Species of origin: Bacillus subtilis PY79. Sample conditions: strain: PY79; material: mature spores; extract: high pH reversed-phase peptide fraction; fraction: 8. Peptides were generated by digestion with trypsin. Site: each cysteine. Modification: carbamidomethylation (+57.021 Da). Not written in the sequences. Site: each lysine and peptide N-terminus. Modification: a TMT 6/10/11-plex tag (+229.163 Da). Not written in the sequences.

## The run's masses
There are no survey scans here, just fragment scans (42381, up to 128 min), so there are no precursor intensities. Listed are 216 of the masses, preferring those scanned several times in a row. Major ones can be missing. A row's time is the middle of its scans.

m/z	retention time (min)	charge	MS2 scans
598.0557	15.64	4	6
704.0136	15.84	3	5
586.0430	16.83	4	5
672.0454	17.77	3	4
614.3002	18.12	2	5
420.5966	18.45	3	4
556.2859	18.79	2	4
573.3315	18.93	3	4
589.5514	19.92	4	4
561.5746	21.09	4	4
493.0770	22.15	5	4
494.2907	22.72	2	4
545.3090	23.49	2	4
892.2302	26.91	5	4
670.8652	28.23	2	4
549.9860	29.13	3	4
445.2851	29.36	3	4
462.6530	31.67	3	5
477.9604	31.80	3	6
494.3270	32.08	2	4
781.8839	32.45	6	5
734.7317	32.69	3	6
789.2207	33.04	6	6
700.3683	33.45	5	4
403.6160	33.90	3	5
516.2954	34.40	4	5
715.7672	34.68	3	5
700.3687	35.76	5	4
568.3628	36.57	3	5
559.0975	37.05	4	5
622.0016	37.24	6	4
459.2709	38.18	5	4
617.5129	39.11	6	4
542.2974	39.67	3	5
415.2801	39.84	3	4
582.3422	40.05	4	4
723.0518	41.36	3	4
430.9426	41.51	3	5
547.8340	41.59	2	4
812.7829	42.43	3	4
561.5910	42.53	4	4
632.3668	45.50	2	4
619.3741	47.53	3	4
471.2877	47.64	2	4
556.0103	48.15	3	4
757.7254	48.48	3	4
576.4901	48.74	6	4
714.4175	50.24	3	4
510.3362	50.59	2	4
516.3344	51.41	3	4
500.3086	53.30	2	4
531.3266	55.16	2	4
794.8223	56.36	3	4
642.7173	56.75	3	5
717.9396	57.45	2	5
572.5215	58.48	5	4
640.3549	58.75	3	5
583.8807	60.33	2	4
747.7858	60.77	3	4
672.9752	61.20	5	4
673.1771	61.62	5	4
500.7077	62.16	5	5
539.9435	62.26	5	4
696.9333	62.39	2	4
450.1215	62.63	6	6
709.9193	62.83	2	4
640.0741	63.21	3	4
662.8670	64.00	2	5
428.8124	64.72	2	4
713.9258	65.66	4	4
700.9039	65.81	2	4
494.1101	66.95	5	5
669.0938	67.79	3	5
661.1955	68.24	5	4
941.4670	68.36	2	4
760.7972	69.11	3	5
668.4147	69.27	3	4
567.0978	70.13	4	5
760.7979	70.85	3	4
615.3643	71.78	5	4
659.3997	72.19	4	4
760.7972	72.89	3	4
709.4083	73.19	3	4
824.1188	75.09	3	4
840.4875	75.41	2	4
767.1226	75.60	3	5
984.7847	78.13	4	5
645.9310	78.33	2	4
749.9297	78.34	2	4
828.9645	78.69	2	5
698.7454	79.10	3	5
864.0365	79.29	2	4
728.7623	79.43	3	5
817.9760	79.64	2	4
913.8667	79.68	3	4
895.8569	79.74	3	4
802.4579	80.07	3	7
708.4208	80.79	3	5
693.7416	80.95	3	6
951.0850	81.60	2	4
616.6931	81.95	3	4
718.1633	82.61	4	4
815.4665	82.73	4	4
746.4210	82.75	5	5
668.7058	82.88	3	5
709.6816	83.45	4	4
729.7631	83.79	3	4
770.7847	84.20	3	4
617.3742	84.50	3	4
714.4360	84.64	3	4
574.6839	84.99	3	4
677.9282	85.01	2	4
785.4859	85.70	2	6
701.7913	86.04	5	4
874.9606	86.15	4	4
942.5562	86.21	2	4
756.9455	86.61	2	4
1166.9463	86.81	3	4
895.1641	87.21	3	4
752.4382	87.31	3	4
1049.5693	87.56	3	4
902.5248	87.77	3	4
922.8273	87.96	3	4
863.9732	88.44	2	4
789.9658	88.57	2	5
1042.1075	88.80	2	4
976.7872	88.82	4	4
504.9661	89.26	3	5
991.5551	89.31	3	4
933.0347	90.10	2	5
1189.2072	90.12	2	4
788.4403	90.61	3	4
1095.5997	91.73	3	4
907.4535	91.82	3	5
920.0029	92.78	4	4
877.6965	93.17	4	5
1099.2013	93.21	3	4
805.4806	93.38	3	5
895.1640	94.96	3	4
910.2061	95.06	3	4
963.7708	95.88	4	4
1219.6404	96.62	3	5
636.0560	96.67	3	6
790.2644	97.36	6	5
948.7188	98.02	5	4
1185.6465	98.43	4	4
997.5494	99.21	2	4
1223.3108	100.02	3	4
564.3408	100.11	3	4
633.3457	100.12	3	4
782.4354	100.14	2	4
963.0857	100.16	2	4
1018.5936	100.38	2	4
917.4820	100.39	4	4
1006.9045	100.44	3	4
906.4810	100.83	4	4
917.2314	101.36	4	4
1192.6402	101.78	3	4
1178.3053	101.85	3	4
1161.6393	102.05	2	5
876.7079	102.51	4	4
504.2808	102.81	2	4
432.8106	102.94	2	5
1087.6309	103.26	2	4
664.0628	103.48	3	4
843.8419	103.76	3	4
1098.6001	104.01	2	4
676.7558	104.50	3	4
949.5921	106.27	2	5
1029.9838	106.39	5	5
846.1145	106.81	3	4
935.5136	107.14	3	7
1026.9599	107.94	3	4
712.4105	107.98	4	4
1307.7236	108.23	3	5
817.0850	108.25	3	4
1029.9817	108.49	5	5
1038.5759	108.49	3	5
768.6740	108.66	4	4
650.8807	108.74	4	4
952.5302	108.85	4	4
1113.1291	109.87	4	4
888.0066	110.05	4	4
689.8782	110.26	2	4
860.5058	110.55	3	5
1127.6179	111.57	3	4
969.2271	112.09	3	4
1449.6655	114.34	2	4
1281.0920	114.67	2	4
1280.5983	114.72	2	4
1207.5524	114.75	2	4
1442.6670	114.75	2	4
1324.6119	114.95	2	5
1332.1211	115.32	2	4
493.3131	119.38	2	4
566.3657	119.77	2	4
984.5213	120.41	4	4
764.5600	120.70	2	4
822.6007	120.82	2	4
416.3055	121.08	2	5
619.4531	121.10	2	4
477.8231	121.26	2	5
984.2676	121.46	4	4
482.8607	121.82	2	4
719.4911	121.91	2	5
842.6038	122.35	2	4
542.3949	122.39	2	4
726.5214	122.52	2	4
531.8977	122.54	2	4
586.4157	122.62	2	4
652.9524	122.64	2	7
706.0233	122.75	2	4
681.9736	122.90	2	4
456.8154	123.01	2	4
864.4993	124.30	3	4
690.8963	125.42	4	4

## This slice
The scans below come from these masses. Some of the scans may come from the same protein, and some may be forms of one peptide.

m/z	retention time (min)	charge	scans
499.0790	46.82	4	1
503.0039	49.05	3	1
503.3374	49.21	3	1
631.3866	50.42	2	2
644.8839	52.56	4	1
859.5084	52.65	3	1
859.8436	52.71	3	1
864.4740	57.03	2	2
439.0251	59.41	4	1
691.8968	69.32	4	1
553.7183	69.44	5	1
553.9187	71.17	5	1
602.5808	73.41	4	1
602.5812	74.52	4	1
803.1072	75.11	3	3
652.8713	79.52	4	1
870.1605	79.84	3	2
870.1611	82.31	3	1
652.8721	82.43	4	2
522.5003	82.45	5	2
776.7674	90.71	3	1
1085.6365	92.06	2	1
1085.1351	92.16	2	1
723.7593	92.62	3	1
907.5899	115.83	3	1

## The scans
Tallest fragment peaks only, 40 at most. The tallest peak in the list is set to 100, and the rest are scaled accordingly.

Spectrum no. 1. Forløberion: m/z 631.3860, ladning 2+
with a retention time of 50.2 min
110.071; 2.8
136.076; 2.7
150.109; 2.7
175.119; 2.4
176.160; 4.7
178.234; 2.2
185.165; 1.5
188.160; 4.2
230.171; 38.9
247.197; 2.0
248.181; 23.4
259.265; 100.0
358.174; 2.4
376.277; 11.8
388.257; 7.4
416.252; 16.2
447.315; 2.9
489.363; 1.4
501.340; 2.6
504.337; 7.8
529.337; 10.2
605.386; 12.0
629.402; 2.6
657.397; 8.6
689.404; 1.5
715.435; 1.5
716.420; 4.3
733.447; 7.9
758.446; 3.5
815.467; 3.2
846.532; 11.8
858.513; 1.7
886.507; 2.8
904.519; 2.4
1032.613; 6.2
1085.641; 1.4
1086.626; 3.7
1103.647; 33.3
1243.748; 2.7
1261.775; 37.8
Peak assignments: whole tag 230.171; internal QTGA 358.174; y1 376.277; a1 388.257; b1 416.252; y2 447.315; a2 501.340; y3 504.337; b2 529.337; y4 605.386; a3 629.402; b3 657.397; y5-H2O 715.435; y5-NH3 716.420; y5 733.447; b4 758.446; b5 815.467; y6 846.532; a6 858.513; b6 886.507; prec 1261.775
First choice: WLQTGAK
Match confidence: near certain

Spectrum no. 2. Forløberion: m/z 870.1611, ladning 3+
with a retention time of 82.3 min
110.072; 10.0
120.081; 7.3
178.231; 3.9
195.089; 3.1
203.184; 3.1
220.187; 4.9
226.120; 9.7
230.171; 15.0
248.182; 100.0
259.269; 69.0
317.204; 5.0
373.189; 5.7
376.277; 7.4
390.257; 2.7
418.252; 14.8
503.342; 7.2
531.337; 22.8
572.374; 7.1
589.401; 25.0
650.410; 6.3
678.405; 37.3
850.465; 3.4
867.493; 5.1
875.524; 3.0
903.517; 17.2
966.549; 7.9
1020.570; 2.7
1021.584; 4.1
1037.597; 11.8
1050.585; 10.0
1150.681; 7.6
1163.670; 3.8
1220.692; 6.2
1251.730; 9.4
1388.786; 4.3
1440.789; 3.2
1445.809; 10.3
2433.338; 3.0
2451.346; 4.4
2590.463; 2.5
Peak assignments: imm H 110.072; imm F 120.081; internal GH 195.089; internal PQ 226.120; whole tag 230.171; b1 317.204; internal FPQ 373.189; y1 376.277; a2 390.257; b2 418.252; a3 503.342; b3 531.337; y3-NH3 572.374; y3 589.401; a4 650.410; b4 678.405; y5-NH3 850.465; y5 867.493; a6 875.524; b6 903.517; y7-NH3 1020.570; y7 1037.597; b7 1050.585; y8 1150.681; b8 1163.670; b9 1220.692; y9 1251.730; y10 1388.786; b11-H2O 1440.789; y11 1445.809
First choice: STIFPQFIGHTIAVYDGRK
Match confidence: near certain

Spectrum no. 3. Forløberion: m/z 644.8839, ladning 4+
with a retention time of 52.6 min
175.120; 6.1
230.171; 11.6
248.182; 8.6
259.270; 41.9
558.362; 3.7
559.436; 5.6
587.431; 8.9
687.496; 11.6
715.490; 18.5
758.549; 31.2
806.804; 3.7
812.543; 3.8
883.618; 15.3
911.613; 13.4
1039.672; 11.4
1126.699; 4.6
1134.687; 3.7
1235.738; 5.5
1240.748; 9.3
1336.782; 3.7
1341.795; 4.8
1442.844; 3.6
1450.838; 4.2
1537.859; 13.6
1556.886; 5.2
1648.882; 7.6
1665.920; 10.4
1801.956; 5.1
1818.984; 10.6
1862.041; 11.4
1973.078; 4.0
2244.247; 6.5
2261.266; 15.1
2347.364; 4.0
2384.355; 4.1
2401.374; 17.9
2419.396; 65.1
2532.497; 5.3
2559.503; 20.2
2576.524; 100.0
Peak assignments: y1 175.120; whole tag 230.171; a1 559.436; b1 587.431; a2 687.496; b2 715.490; y4 758.549; b3 812.543; a4 883.618; b4 911.613; b5 1039.672; b6 1126.699; y7 1134.687; y8 1235.738; b7 1240.748; y9 1336.782; b8 1341.795; b9 1442.844; y10 1450.838; y11 1537.859; b10 1556.886; y12-NH3 1648.882; y12 1665.920; b12-NH3 1801.956; b12 1818.984; y14 1862.041; y15-NH3 1973.078; prec 2576.524
First choice: KQPVQSNTTNFDILKR
Match confidence: near certain

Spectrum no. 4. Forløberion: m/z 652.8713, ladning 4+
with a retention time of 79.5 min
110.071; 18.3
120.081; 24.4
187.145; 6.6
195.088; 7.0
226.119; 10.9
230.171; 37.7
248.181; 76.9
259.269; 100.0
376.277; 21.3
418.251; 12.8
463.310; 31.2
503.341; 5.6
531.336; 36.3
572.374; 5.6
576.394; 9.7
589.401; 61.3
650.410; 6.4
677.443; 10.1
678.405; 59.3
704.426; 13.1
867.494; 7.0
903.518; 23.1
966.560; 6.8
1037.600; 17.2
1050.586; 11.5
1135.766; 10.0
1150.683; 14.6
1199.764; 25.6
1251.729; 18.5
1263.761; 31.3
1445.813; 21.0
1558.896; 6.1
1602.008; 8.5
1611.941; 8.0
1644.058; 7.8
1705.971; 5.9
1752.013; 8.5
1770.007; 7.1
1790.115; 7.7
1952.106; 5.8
The same neutral mass as scan 2, in a different charge state, but 3 min earlier. Recurring here: that scan's b7, y1, y3, y5, y7, y8, y9 and y11.
Peak assignments: imm H 110.071; imm F 120.081; internal GH 195.088; internal PQ 226.119; whole tag 230.171; y1 376.277; b2 418.251; a3 503.341; b3 531.336; y3-NH3 572.374; y3 589.401; a4 650.410; b4 678.405; y4 704.426; y5 867.494; b6 903.518; y6 966.560; y7 1037.600; b7 1050.586; y8 1150.683; y9 1251.729; y11 1445.813; y12 1558.896; y13 1705.971
First choice: STIFPQFIGHTIAVYDGRK
Match confidence: near certain

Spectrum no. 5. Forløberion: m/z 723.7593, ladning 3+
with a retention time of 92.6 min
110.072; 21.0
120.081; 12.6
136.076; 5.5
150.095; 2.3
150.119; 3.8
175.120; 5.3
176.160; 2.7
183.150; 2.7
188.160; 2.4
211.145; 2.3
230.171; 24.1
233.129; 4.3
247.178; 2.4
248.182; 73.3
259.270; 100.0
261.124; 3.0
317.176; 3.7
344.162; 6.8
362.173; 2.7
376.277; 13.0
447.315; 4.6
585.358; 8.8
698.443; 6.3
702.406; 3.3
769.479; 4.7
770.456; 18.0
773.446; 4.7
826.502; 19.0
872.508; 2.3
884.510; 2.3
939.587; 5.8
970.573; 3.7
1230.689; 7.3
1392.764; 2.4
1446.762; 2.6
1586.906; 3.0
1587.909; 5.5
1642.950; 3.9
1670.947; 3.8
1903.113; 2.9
Peak assignments: imm Y 136.076; y1 175.120; whole tag 230.171; internal PYT-H2O 344.162; internal PYT 362.173; b4 585.358; b5 698.443; b6 769.479; y7 770.456; b7 826.502; b8 939.587; y9 970.573; y11 1230.689
First choice: NIGALAGLPYTVPAITVNR
Match confidence: very likely

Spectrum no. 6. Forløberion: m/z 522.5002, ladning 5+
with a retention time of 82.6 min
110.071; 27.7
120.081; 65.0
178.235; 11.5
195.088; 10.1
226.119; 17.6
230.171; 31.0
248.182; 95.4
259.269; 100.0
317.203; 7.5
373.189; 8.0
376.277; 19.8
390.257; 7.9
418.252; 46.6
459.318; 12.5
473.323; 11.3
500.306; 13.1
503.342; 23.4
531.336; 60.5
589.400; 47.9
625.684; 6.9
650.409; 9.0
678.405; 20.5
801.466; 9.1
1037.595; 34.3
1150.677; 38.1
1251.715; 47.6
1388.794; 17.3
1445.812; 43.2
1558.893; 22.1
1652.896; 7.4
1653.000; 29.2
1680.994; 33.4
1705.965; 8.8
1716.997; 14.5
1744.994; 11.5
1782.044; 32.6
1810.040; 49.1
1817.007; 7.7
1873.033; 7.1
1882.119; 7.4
Same neutral mass as scan 2, at another charge and at about the same time. Recurring here: that scan's b3, b4, y1, y3, y7, y8, y10 and y11.
Peak assignments: imm H 110.071; imm F 120.081; internal GH 195.088; internal PQ 226.119; whole tag 230.171; b1 317.203; internal FPQ 373.189; y1 376.277; a2 390.257; b2 418.252; a3 503.342; b3 531.336; y3 589.400; a4 650.409; b4 678.405; y7 1037.595; y8 1150.677; y10 1388.794; y11 1445.812; y12 1558.893; y13 1705.965; y14-NH3 1817.007
First choice: STIFPQFIGHTIAVYDGRK
Match confidence: near certain

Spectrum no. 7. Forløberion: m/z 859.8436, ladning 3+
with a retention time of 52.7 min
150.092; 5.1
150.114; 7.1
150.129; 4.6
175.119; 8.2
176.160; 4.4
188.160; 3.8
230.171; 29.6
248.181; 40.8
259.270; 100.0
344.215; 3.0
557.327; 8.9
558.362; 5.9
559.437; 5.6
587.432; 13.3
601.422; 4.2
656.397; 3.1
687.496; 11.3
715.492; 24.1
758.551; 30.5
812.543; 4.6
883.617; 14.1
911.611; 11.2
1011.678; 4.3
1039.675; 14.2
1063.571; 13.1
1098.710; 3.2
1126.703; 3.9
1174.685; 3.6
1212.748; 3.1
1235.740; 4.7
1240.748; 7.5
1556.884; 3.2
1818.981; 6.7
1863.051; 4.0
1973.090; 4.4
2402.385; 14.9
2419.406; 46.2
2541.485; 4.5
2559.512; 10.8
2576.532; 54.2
Peak assignments: y1 175.119; whole tag 230.171; a1 559.437; b1 587.432; a2 687.496; b2 715.492; y4 758.551; b3 812.543; a4 883.617; b4 911.611; a5 1011.678; b5 1039.675; a6 1098.710; b6 1126.703; a7 1212.748; y8 1235.740; b7 1240.748; b10 1556.884; b12 1818.981; y15-NH3 1973.090; b15 2402.385; prec 2576.532
First choice: KQPVQSNTTNFDILKR at M+1
Match confidence: near certain

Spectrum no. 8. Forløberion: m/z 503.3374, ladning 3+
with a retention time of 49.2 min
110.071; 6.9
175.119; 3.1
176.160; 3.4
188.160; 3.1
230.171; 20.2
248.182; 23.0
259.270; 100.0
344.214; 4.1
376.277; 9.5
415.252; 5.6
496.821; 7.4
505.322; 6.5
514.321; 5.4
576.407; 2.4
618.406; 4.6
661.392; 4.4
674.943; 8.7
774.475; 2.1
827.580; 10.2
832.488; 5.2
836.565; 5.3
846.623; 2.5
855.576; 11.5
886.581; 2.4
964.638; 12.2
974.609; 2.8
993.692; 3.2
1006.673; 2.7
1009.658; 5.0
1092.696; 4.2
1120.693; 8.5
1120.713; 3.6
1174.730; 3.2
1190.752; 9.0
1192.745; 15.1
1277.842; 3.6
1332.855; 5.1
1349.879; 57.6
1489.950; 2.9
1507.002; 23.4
Peak assignments: whole tag 230.171; b1 344.214; y1 376.277; b2 415.252; b3 514.321; b4 661.392; b5 774.475; y3 846.623; y4 993.692; prec 1507.002
First choice: NAVFLKK at M+1
Match confidence: very likely

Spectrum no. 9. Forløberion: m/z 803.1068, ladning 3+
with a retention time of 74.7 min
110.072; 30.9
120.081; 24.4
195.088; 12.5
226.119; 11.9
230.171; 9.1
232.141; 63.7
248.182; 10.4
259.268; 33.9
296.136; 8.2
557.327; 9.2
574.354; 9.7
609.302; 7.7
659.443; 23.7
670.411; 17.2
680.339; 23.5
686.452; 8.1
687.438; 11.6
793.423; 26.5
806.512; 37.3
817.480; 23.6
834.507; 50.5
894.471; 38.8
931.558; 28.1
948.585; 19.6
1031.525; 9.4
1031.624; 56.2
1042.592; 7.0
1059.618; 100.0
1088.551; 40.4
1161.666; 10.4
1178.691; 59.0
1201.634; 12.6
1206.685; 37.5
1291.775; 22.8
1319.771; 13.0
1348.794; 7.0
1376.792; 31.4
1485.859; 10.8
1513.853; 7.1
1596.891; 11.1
Peak assignments: imm H 110.072; imm F 120.081; internal GH 195.088; internal PQ 226.119; whole tag 230.171; y2 232.141; internal GHT 296.136; b3-NH3 557.327; b3 574.354; y5 609.302; a4 659.443; b4-NH3 670.411; y6 680.339; b4 687.438; y7 793.423; a5 806.512; b5-NH3 817.480; b5 834.507; y8 894.471; b6 931.558; y9 1031.525; a7 1031.624; b7-NH3 1042.592; b7 1059.618; y10 1088.551; a8 1178.691; y11 1201.634; b8 1206.685; a9 1291.775; b9 1319.771; a10 1348.794; b10 1376.792; a11 1485.859; b11 1513.853; b12-H2O 1596.891
First choice: RSTIFPQFIGHTIAVYDGR
Match confidence: near certain

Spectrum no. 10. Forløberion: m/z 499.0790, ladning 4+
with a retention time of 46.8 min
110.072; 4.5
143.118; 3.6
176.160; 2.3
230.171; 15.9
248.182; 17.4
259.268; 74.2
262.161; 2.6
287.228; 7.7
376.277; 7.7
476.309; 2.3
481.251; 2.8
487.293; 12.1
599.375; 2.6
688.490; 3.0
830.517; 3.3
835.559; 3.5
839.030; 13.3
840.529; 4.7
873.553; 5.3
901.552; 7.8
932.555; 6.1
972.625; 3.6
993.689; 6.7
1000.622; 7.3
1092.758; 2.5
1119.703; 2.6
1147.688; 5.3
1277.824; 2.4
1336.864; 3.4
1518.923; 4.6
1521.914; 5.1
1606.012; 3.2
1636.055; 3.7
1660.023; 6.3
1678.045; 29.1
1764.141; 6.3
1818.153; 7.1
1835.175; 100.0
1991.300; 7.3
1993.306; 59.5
Peak assignments: whole tag 230.171; y1 376.277; b3 830.517; a4 873.553; b4 901.552; a5 972.625; y4 993.689; b5 1000.622; y5 1092.758; a6 1119.703; b6 1147.688; prec 1993.306
First choice: EKNAVFLKK
Match confidence: very likely

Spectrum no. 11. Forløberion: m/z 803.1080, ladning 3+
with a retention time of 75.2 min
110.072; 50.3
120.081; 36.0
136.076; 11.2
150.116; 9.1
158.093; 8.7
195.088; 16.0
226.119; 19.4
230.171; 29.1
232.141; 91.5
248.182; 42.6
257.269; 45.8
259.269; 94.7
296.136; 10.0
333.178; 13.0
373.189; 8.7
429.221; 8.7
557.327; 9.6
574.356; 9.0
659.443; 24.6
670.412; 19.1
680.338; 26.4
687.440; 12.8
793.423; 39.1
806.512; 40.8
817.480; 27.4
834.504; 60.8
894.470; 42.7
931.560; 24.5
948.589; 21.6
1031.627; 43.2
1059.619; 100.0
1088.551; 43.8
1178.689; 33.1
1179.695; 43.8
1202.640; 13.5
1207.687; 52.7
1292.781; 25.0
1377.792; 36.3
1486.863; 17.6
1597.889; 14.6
The same precursor as scan 9. The peaks in common include scan 9's b5, b6, b7, y2, y6, y7, y8 and y10.
Peak assignments: imm H 110.072; imm F 120.081; imm Y 136.076; y1-NH3 158.093; internal GH 195.088; internal PQ 226.119; whole tag 230.171; y2 232.141; internal GHT 296.136; internal FPQ 373.189; b3-NH3 557.327; b3 574.356; a4 659.443; b4-NH3 670.412; y6 680.338; b4 687.440; y7 793.423; a5 806.512; b5-NH3 817.480; b5 834.504; y8 894.470; b6 931.560; a7 1031.627; b7 1059.619; y10 1088.551
First choice: RSTIFPQFIGHTIAVYDGR
Match confidence: near certain

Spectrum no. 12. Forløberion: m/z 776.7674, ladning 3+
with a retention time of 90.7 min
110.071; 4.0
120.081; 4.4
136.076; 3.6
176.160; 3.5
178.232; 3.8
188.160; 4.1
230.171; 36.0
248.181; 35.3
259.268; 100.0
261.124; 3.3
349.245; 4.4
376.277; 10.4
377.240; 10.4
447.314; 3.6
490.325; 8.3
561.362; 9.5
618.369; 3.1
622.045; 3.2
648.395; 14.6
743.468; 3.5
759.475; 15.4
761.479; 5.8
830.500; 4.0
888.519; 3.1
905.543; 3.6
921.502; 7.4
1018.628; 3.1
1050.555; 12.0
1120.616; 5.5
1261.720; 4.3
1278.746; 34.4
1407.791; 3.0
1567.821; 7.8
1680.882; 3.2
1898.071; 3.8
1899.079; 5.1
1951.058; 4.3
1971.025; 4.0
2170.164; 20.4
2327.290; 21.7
Peak assignments: imm F 120.081; imm Y 136.076; whole tag 230.171; a1 349.245; y1 376.277; b1 377.240; b2 490.325; b3 561.362; b4 648.395; b5-H2O 743.468; y4-NH3 759.475; b5 761.479; y5-NH3 888.519; y5 905.543; b6 921.502; y6 1018.628; b7 1050.555; y8-NH3 1261.720; y8 1278.746; y9 1407.791; y10 1567.821
First choice: FLASICEPYLEPFRK
Match confidence: near certain

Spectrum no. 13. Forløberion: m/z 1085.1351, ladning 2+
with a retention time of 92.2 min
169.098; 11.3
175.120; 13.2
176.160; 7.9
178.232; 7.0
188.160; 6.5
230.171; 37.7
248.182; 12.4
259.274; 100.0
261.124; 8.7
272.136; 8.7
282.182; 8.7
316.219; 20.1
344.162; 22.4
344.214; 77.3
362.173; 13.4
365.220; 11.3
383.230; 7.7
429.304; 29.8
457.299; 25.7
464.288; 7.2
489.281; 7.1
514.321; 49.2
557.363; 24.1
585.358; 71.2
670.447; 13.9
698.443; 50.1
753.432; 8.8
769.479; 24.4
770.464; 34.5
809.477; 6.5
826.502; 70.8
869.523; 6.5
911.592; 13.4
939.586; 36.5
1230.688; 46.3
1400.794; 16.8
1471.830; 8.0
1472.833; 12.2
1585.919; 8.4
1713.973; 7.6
Same neutral mass as scan 5, in a different charge state and at about the same time. Shared peaks include that scan's b4, b5, b6, b7, b8, y1 and y11.
Peak assignments: internal PA 169.098; y1 175.120; whole tag 230.171; internal PY 261.124; y2-NH3 272.136; internal PAI 282.182; a1 316.219; internal PYT-H2O 344.162; b1 344.214; internal PYT 362.173; internal PAIT 383.230; a2 429.304; b2 457.299; y4 489.281; b3 514.321; a4 557.363; b4 585.358; a5 670.447; b5 698.443; y7-NH3 753.432; b6 769.479; b7-NH3 809.477; b7 826.502; y8 869.523; a8 911.592; b8 939.586; y11 1230.688; y13 1400.794; y14 1471.830; y14 M+1 1472.833
First choice: NIGALAGLPYTVPAITVNR
Match confidence: near certain

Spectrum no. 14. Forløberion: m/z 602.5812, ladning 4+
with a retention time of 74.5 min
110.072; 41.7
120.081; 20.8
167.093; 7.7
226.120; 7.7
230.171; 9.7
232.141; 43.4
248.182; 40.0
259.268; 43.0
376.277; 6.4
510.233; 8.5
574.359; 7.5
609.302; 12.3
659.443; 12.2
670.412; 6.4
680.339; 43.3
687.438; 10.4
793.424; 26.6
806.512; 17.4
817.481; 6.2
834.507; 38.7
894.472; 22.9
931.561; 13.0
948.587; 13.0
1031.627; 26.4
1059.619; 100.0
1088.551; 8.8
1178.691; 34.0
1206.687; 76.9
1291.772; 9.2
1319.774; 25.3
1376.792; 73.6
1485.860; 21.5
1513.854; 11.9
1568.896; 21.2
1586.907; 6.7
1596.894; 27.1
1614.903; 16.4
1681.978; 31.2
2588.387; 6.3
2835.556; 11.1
The same neutral mass as scan 9, in a different charge state and at about the same time. Shared peaks include scan 9's b10, b11, y2, y5, y6, y7, y8 and y10.
Peak assignments: imm H 110.072; imm F 120.081; internal PQ 226.120; whole tag 230.171; y2 232.141; y4 510.233; b3 574.359; y5 609.302; a4 659.443; b4-NH3 670.412; y6 680.339; b4 687.438; y7 793.424; a5 806.512; b5-NH3 817.481; b5 834.507; y8 894.472; b6 931.561; a7 1031.627; b7 1059.619; y10 1088.551; a8 1178.691; b8 1206.687; a9 1291.772; b9 1319.774; b10 1376.792; a11 1485.860; b11 1513.854; a12 1586.907; b12-H2O 1596.894; b12 1614.903
First choice: RSTIFPQFIGHTIAVYDGR
Match confidence: near certain

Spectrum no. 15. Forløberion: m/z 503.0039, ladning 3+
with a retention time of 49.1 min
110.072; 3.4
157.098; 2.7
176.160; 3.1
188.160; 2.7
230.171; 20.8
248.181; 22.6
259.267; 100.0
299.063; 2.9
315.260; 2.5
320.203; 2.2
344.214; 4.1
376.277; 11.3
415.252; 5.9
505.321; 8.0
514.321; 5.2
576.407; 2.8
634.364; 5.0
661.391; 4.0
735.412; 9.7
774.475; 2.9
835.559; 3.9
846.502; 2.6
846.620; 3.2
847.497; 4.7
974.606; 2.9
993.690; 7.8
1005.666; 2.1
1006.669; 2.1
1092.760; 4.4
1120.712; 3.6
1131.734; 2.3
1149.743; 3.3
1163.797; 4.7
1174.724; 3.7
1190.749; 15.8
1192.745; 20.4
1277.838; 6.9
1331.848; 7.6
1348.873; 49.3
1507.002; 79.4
Against scan 10, the neutral mass is about 486.30 Da lighter. Recurring here: that scan's y1, y4 and y5. Moved by the same mass: scan 10's b3 to 344.214 (b1 here), b4 to 415.252 (b2 here), b5 to 514.321 (b3 here), b6 to 661.391 (b4 here).
Peak assignments: whole tag 230.171; b1 344.214; y1 376.277; b2 415.252; b3 514.321; b4 661.391; b5 774.475; y3 846.620; y4 993.690; y5 1092.760; b6 1131.734; y6 1163.797; prec 1507.002
First choice: NAVFLKK
Match confidence: very likely

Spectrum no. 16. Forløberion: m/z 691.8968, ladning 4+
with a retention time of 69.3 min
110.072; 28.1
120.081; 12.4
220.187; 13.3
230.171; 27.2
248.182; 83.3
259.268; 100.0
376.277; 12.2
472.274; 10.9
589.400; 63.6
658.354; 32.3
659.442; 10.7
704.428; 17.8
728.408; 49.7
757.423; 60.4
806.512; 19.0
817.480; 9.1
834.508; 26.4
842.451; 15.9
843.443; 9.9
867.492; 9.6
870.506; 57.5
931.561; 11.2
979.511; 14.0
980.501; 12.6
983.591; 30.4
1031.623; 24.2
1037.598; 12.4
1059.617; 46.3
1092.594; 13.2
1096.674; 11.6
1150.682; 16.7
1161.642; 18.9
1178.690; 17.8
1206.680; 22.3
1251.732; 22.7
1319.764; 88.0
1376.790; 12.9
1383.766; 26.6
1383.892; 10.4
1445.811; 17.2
Relative to scan 6, the neutral mass is about 156.09 Da heavier. Shared peaks include scan 6's y1, y3, y7, y8 and y11. Moved by the same mass: scan 6's b4 to 834.508 (b5 here).
Peak assignments: imm H 110.072; imm F 120.081; whole tag 230.171; y1 376.277; y3 589.400; y4 704.428; b11^2+ 757.423; a5 806.512; b5-NH3 817.480; b5 834.508; y5 867.492; b6 931.561; a7 1031.623; y7 1037.598; b7 1059.617; y8 1150.682; a8 1178.690; b8 1206.680; y9 1251.732; b9 1319.764; b10 1376.790; y11 1445.811
First choice: RSTIFPQFIGHTIAVYDGRK
Match confidence: near certain

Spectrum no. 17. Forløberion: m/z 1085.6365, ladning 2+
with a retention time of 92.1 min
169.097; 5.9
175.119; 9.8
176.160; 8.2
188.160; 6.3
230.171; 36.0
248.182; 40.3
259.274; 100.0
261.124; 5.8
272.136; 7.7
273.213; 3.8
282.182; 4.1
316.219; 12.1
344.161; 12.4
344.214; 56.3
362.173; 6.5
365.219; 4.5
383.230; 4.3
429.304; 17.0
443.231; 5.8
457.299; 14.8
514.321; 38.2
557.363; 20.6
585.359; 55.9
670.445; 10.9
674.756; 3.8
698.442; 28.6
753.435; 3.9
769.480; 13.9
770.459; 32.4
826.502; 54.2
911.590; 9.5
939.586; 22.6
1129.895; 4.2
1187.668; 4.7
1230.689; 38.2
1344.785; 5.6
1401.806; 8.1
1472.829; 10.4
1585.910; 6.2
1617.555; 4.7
Peak assignments: internal PA 169.097; y1 175.119; whole tag 230.171; internal PY 261.124; y2-NH3 272.136; internal PAI 282.182; a1 316.219; internal PYT-H2O 344.161; b1 344.214; internal PYT 362.173; internal PAIT 383.230; a2 429.304; b2 457.299; b3 514.321; a4 557.363; b4 585.359; a5 670.445; b5 698.442; y7-NH3 753.435; b6 769.480; y7 770.459; b7 826.502; a8 911.590; b8 939.586; y11 1230.689
First choice: NIGALAGLPYTVPAITVNR at M+1
Match confidence: near certain

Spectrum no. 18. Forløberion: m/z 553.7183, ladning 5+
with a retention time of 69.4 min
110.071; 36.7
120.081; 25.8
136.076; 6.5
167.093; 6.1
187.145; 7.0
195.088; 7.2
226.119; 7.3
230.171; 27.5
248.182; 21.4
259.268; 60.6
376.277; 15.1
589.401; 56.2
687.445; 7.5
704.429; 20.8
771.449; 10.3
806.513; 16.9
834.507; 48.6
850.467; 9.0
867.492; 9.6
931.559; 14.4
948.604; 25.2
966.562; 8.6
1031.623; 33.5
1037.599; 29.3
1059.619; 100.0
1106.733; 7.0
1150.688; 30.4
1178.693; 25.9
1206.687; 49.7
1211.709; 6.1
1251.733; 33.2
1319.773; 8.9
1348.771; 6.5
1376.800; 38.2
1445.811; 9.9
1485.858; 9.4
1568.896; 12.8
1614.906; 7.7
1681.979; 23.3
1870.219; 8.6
The same neutral mass as scan 16, at another charge and at about the same time. Shared peaks include that scan's y1, y3, y4, y5, y7, y8, y9 and y11.
Peak assignments: imm H 110.071; imm F 120.081; imm Y 136.076; internal GH-CO 167.093; internal GH 195.088; internal PQ 226.119; whole tag 230.171; y1 376.277; y3 589.401; b4 687.445; y4 704.429; a5 806.513; b5 834.507; y5-NH3 850.467; y5 867.492; b6 931.559; y6 966.562; a7 1031.623; y7 1037.599; b7 1059.619; y8 1150.688; a8 1178.693; b8 1206.687; y9 1251.733; b9 1319.773; b10 1376.800; y11 1445.811; b12 1614.906
First choice: RSTIFPQFIGHTIAVYDGRK
Match confidence: near certain

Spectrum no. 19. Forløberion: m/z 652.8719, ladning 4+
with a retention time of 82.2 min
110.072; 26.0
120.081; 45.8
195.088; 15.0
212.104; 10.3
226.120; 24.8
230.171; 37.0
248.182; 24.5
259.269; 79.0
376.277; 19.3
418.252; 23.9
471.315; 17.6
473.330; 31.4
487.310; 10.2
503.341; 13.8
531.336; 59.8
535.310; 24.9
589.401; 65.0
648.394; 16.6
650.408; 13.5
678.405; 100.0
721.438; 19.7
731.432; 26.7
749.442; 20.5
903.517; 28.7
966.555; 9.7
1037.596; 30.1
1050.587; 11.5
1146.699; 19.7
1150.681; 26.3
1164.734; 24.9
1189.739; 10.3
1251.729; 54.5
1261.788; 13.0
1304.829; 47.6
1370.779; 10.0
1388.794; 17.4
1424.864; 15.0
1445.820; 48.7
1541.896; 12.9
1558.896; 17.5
The same precursor as scan 4, but 3 min later. The peaks in common include that scan's y1, y3, y6, y7, y8, y9, y11 and y12.
Peak assignments: imm H 110.072; imm F 120.081; internal GH 195.088; internal PQ 226.120; whole tag 230.171; y1 376.277; b2 418.252; a3 503.341; b3 531.336; y3 589.401; a4 650.408; b4 678.405; b6 903.517; y6 966.555; y7 1037.596; b7 1050.587; y8 1150.681; y9 1251.729; y10-H2O 1370.779; y10 1388.794; y11 1445.820; y12 1558.896
First choice: STIFPQFIGHTIAVYDGRK
Match confidence: near certain

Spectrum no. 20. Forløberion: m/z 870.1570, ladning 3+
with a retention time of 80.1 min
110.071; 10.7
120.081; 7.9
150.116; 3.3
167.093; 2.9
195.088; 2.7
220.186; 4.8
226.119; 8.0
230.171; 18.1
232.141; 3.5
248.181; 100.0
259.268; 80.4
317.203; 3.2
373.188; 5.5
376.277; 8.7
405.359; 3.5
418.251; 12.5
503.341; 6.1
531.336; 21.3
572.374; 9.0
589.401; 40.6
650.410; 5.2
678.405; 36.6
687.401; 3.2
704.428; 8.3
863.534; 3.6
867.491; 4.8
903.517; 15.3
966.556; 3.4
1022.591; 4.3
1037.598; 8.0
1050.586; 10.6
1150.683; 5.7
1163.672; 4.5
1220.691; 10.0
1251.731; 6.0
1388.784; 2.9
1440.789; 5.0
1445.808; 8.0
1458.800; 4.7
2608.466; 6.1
Same neutral mass as scan 4, at another charge. Recurring here: scan 4's y3, y4, y5, y6, y7, y8, y9 and y11.
Peak assignments: imm H 110.071; imm F 120.081; internal GH-CO 167.093; internal GH 195.088; internal PQ 226.119; whole tag 230.171; b1 317.203; internal FPQ 373.188; y1 376.277; b2 418.251; a3 503.341; b3 531.336; y3-NH3 572.374; y3 589.401; a4 650.410; b4 678.405; y4-NH3 687.401; y4 704.428; y5 867.491; b6 903.517; y6 966.556; a7 1022.591; y7 1037.598; b7 1050.586; y8 1150.683; b8 1163.672; b9 1220.691; y9 1251.731; y10 1388.784; b11-H2O 1440.789; y11 1445.808; b11 1458.800; prec 2608.466
First choice: STIFPQFIGHTIAVYDGRK
Match confidence: near certain

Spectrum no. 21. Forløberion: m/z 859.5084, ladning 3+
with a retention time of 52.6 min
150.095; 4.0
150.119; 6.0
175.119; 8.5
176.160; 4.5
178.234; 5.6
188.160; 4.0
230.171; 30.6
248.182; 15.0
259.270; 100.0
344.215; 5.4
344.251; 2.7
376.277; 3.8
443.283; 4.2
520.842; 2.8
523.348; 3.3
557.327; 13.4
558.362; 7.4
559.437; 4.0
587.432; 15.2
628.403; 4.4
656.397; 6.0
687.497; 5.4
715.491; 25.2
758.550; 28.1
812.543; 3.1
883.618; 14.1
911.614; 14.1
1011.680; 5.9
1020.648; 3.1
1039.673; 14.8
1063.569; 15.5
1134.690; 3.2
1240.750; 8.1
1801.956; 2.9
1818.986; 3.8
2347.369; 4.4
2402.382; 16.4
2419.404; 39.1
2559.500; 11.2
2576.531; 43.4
The same neutral mass as scan 3, in a different charge state and at about the same time. Recurring here: that scan's b3, b4, b5, b7, b12, y1, y4 and y7.
Peak assignments: y1 175.119; whole tag 230.171; a1 559.437; b1 587.432; a2 687.497; b2 715.491; y4 758.550; b3 812.543; a4 883.618; b4 911.614; a5 1011.680; y6 1020.648; b5 1039.673; y7 1134.690; b7 1240.750; b12-NH3 1801.956; b12 1818.986; prec 2576.531
First choice: KQPVQSNTTNFDILKR
Match confidence: near certain

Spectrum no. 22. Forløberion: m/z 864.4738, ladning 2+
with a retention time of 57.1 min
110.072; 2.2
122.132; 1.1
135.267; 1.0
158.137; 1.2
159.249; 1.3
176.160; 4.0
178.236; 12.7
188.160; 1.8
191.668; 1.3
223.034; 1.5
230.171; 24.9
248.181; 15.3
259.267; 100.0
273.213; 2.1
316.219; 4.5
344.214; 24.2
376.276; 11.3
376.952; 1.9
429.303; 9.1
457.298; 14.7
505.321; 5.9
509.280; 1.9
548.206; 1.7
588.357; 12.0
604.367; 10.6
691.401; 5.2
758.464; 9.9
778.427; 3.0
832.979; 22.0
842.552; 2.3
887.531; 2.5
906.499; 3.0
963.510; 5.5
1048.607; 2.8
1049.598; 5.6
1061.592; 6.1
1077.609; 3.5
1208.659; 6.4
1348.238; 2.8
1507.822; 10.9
Peak assignments: whole tag 230.171; a1 316.219; b1 344.214; y1 376.276; a2 429.303; b2 457.298; y2 505.321; y3-CH4SO 588.357; b3 604.367; b4 691.401; y5-CH4SO 758.464; b5 778.427; b6 906.499; b7 963.510
First choice: NLFSSQGIM[+15.9949]EK
Match confidence: near certain

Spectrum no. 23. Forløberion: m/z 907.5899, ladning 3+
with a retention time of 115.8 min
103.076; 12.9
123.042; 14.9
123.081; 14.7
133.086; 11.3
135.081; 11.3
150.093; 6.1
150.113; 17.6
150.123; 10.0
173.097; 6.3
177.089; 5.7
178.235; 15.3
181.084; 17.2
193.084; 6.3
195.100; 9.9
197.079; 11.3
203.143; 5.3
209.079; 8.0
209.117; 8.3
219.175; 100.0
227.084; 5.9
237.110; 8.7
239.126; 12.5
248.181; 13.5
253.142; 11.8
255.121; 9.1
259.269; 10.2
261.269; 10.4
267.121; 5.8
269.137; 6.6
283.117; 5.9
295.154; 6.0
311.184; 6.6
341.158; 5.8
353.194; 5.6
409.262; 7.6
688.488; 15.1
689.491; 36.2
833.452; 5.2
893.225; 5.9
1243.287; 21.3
Peak assignments: no ion series assigned
First choice: no reliable match

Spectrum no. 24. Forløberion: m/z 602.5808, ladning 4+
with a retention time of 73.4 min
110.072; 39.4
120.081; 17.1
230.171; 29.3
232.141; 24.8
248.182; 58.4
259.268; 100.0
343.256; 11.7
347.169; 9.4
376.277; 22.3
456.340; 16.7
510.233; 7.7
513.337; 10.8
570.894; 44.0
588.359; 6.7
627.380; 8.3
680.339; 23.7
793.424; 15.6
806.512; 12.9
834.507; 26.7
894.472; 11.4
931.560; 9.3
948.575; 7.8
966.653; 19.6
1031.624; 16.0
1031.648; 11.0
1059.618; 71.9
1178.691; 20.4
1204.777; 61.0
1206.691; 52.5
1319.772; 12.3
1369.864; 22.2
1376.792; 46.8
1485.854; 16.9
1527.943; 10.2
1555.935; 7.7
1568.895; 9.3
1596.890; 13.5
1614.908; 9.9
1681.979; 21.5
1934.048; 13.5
Same precursor as scan 14. The peaks in common include scan 14's b9, b10, b12, y2, y4, y6, y7 and y8.
Peak assignments: imm H 110.072; imm F 120.081; whole tag 230.171; y2 232.141; y3 347.169; y4 510.233; y6 680.339; y7 793.424; a5 806.512; b5 834.507; y8 894.472; b6 931.560; a7 1031.624; b7 1059.618; a8 1178.691; b8 1206.691; b9 1319.772; b10 1376.792; b12-H2O 1596.890; b12 1614.908
First choice: RSTIFPQFIGHTIAVYDGR
Match confidence: near certain

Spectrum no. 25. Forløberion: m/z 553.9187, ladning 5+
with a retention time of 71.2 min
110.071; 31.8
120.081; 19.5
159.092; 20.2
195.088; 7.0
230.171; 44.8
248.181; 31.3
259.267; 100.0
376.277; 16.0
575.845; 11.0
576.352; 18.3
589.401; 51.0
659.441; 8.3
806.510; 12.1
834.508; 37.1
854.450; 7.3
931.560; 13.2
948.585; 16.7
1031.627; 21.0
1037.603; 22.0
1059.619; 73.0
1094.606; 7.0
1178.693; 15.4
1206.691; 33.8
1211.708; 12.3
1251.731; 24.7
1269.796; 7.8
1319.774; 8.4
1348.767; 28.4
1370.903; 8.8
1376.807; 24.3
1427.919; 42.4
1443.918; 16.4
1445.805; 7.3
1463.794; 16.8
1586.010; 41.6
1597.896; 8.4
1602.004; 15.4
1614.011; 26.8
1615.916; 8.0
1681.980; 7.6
Peak assignments: imm H 110.071; imm F 120.081; internal GH 195.088; whole tag 230.171; y1 376.277; y8^2+ 575.845; y3 589.401; a5 806.510; b5 834.508; b6 931.560; a7 1031.627; y7 1037.603; b7 1059.619; a8 1178.693; b8 1206.691; y9 1251.731; b9 1319.774; b10 1376.807; y11 1445.805
First choice: RSTIFPQFIGHTIAVYDGRK at M+1
Match confidence: near certain

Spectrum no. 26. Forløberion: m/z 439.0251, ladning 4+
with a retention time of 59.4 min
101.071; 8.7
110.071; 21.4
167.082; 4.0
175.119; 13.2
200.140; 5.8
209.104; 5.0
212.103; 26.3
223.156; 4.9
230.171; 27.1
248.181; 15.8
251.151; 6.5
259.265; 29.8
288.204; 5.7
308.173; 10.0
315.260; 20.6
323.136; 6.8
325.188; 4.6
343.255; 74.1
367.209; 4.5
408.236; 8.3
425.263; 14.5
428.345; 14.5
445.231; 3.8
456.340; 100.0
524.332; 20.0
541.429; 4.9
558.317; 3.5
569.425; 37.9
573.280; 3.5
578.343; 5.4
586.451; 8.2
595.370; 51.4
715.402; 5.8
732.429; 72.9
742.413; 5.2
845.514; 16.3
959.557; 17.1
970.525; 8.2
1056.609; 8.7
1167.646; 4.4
Peak assignments: imm Q 101.071; imm H 110.071; y1 175.119; internal HA 209.104; internal PN 212.103; internal IH-CO 223.156; whole tag 230.171; internal IH 251.151; y2 288.204; internal HAV 308.173; a1 315.260; internal PNI 325.188; b1 343.255; y3-NH3 408.236; y3 425.263; a2 428.345; internal HAVH 445.231; b2 456.340; y4 524.332; a3 541.429; b3 569.425; y5-NH3 578.343; y5 595.370; y6-NH3 715.402; y6 732.429; y7 845.514; y8 959.557; y9 1056.609; y10-NH3 1167.646
First choice: LILQPNIHAVHIR
Match confidence: near certain

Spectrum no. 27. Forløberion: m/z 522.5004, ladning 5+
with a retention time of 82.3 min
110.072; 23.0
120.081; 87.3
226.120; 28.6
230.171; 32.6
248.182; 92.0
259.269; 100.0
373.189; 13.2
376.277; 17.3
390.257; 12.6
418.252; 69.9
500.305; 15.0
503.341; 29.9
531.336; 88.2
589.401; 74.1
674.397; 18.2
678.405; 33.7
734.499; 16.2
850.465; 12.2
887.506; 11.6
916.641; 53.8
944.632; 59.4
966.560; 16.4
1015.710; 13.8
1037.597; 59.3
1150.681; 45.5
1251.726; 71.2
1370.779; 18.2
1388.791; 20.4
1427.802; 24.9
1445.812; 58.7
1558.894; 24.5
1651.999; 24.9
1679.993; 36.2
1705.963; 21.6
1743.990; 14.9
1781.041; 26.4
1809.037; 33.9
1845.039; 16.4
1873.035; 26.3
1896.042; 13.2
Same precursor as scan 6 and at about the same time. The peaks in common include scan 6's y1, y3, y7, y8, y10, y11, y12 and y13.
Peak assignments: imm H 110.072; imm F 120.081; internal PQ 226.120; whole tag 230.171; internal FPQ 373.189; y1 376.277; a2 390.257; b2 418.252; a3 503.341; b3 531.336; y3 589.401; b4 678.405; y5-NH3 850.465; y6 966.560; y7 1037.597; y8 1150.681; y9 1251.726; y10-H2O 1370.779; y10 1388.791; y11-H2O 1427.802; y11 1445.812; y12 1558.894; y13 1705.963
First choice: STIFPQFIGHTIAVYDGRK
Match confidence: near certain

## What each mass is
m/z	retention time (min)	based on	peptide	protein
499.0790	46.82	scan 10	EKNAVFLKK	trmK
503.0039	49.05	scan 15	NAVFLKK	trmK
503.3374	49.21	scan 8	NAVFLKK at M+1	trmK
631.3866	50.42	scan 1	WLQTGAK	rpsP
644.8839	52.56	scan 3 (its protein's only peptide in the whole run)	KQPVQSNTTNFDILKR	gpsB (rests on one peptide)
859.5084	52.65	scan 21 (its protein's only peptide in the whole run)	KQPVQSNTTNFDILKR	gpsB (rests on one peptide)
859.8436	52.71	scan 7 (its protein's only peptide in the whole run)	KQPVQSNTTNFDILKR at M+1	gpsB (rests on one peptide)
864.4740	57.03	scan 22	NLFSSQGIM[+15.9949]EK	rpsP
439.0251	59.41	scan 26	LILQPNIHAVHIR	trmK
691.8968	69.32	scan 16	RSTIFPQFIGHTIAVYDGRK	rpsS
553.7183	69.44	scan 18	RSTIFPQFIGHTIAVYDGRK	rpsS
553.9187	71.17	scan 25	RSTIFPQFIGHTIAVYDGRK at M+1	rpsS
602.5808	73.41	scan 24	RSTIFPQFIGHTIAVYDGR	rpsS
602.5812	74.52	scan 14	RSTIFPQFIGHTIAVYDGR	rpsS
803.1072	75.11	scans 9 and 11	RSTIFPQFIGHTIAVYDGR	rpsS
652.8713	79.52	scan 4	STIFPQFIGHTIAVYDGRK	rpsS
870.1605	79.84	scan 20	STIFPQFIGHTIAVYDGRK	rpsS
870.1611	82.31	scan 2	STIFPQFIGHTIAVYDGRK	rpsS
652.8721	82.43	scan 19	STIFPQFIGHTIAVYDGRK	rpsS
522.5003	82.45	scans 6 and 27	STIFPQFIGHTIAVYDGRK	rpsS
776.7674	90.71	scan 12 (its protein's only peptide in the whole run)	FLASICEPYLEPFRK	ylmG (rests on one peptide)
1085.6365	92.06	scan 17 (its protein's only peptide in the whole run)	NIGALAGLPYTVPAITVNR at M+1	fadA (rests on one peptide)
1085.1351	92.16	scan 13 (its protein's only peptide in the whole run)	NIGALAGLPYTVPAITVNR	fadA (rests on one peptide)
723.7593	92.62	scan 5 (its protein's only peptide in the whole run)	NIGALAGLPYTVPAITVNR	fadA (rests on one peptide)
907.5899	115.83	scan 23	unknown	-

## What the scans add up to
- Scans 1 and 22: 2 peptides of Small ribosomal subunit protein bS16 (rpsP, P21474). These scans cover residues 59-65 and 72-82 of its 90 residues.
- Scans 2, 4, 6, 9, 11, 14, 16, 18, 19, 20, 24, 25 and 27: 3 peptides of Small ribosomal subunit protein uS19 (rpsS, P21476). These scans cover residues 37-56 of its 92 residues.
- Scans 8, 10, 15 and 26: 3 peptides of tRNA (adenine(22)-N(1))-methyltransferase (trmK, P54471). These scans cover residues 118-130 and 185-193 of its 238 residues.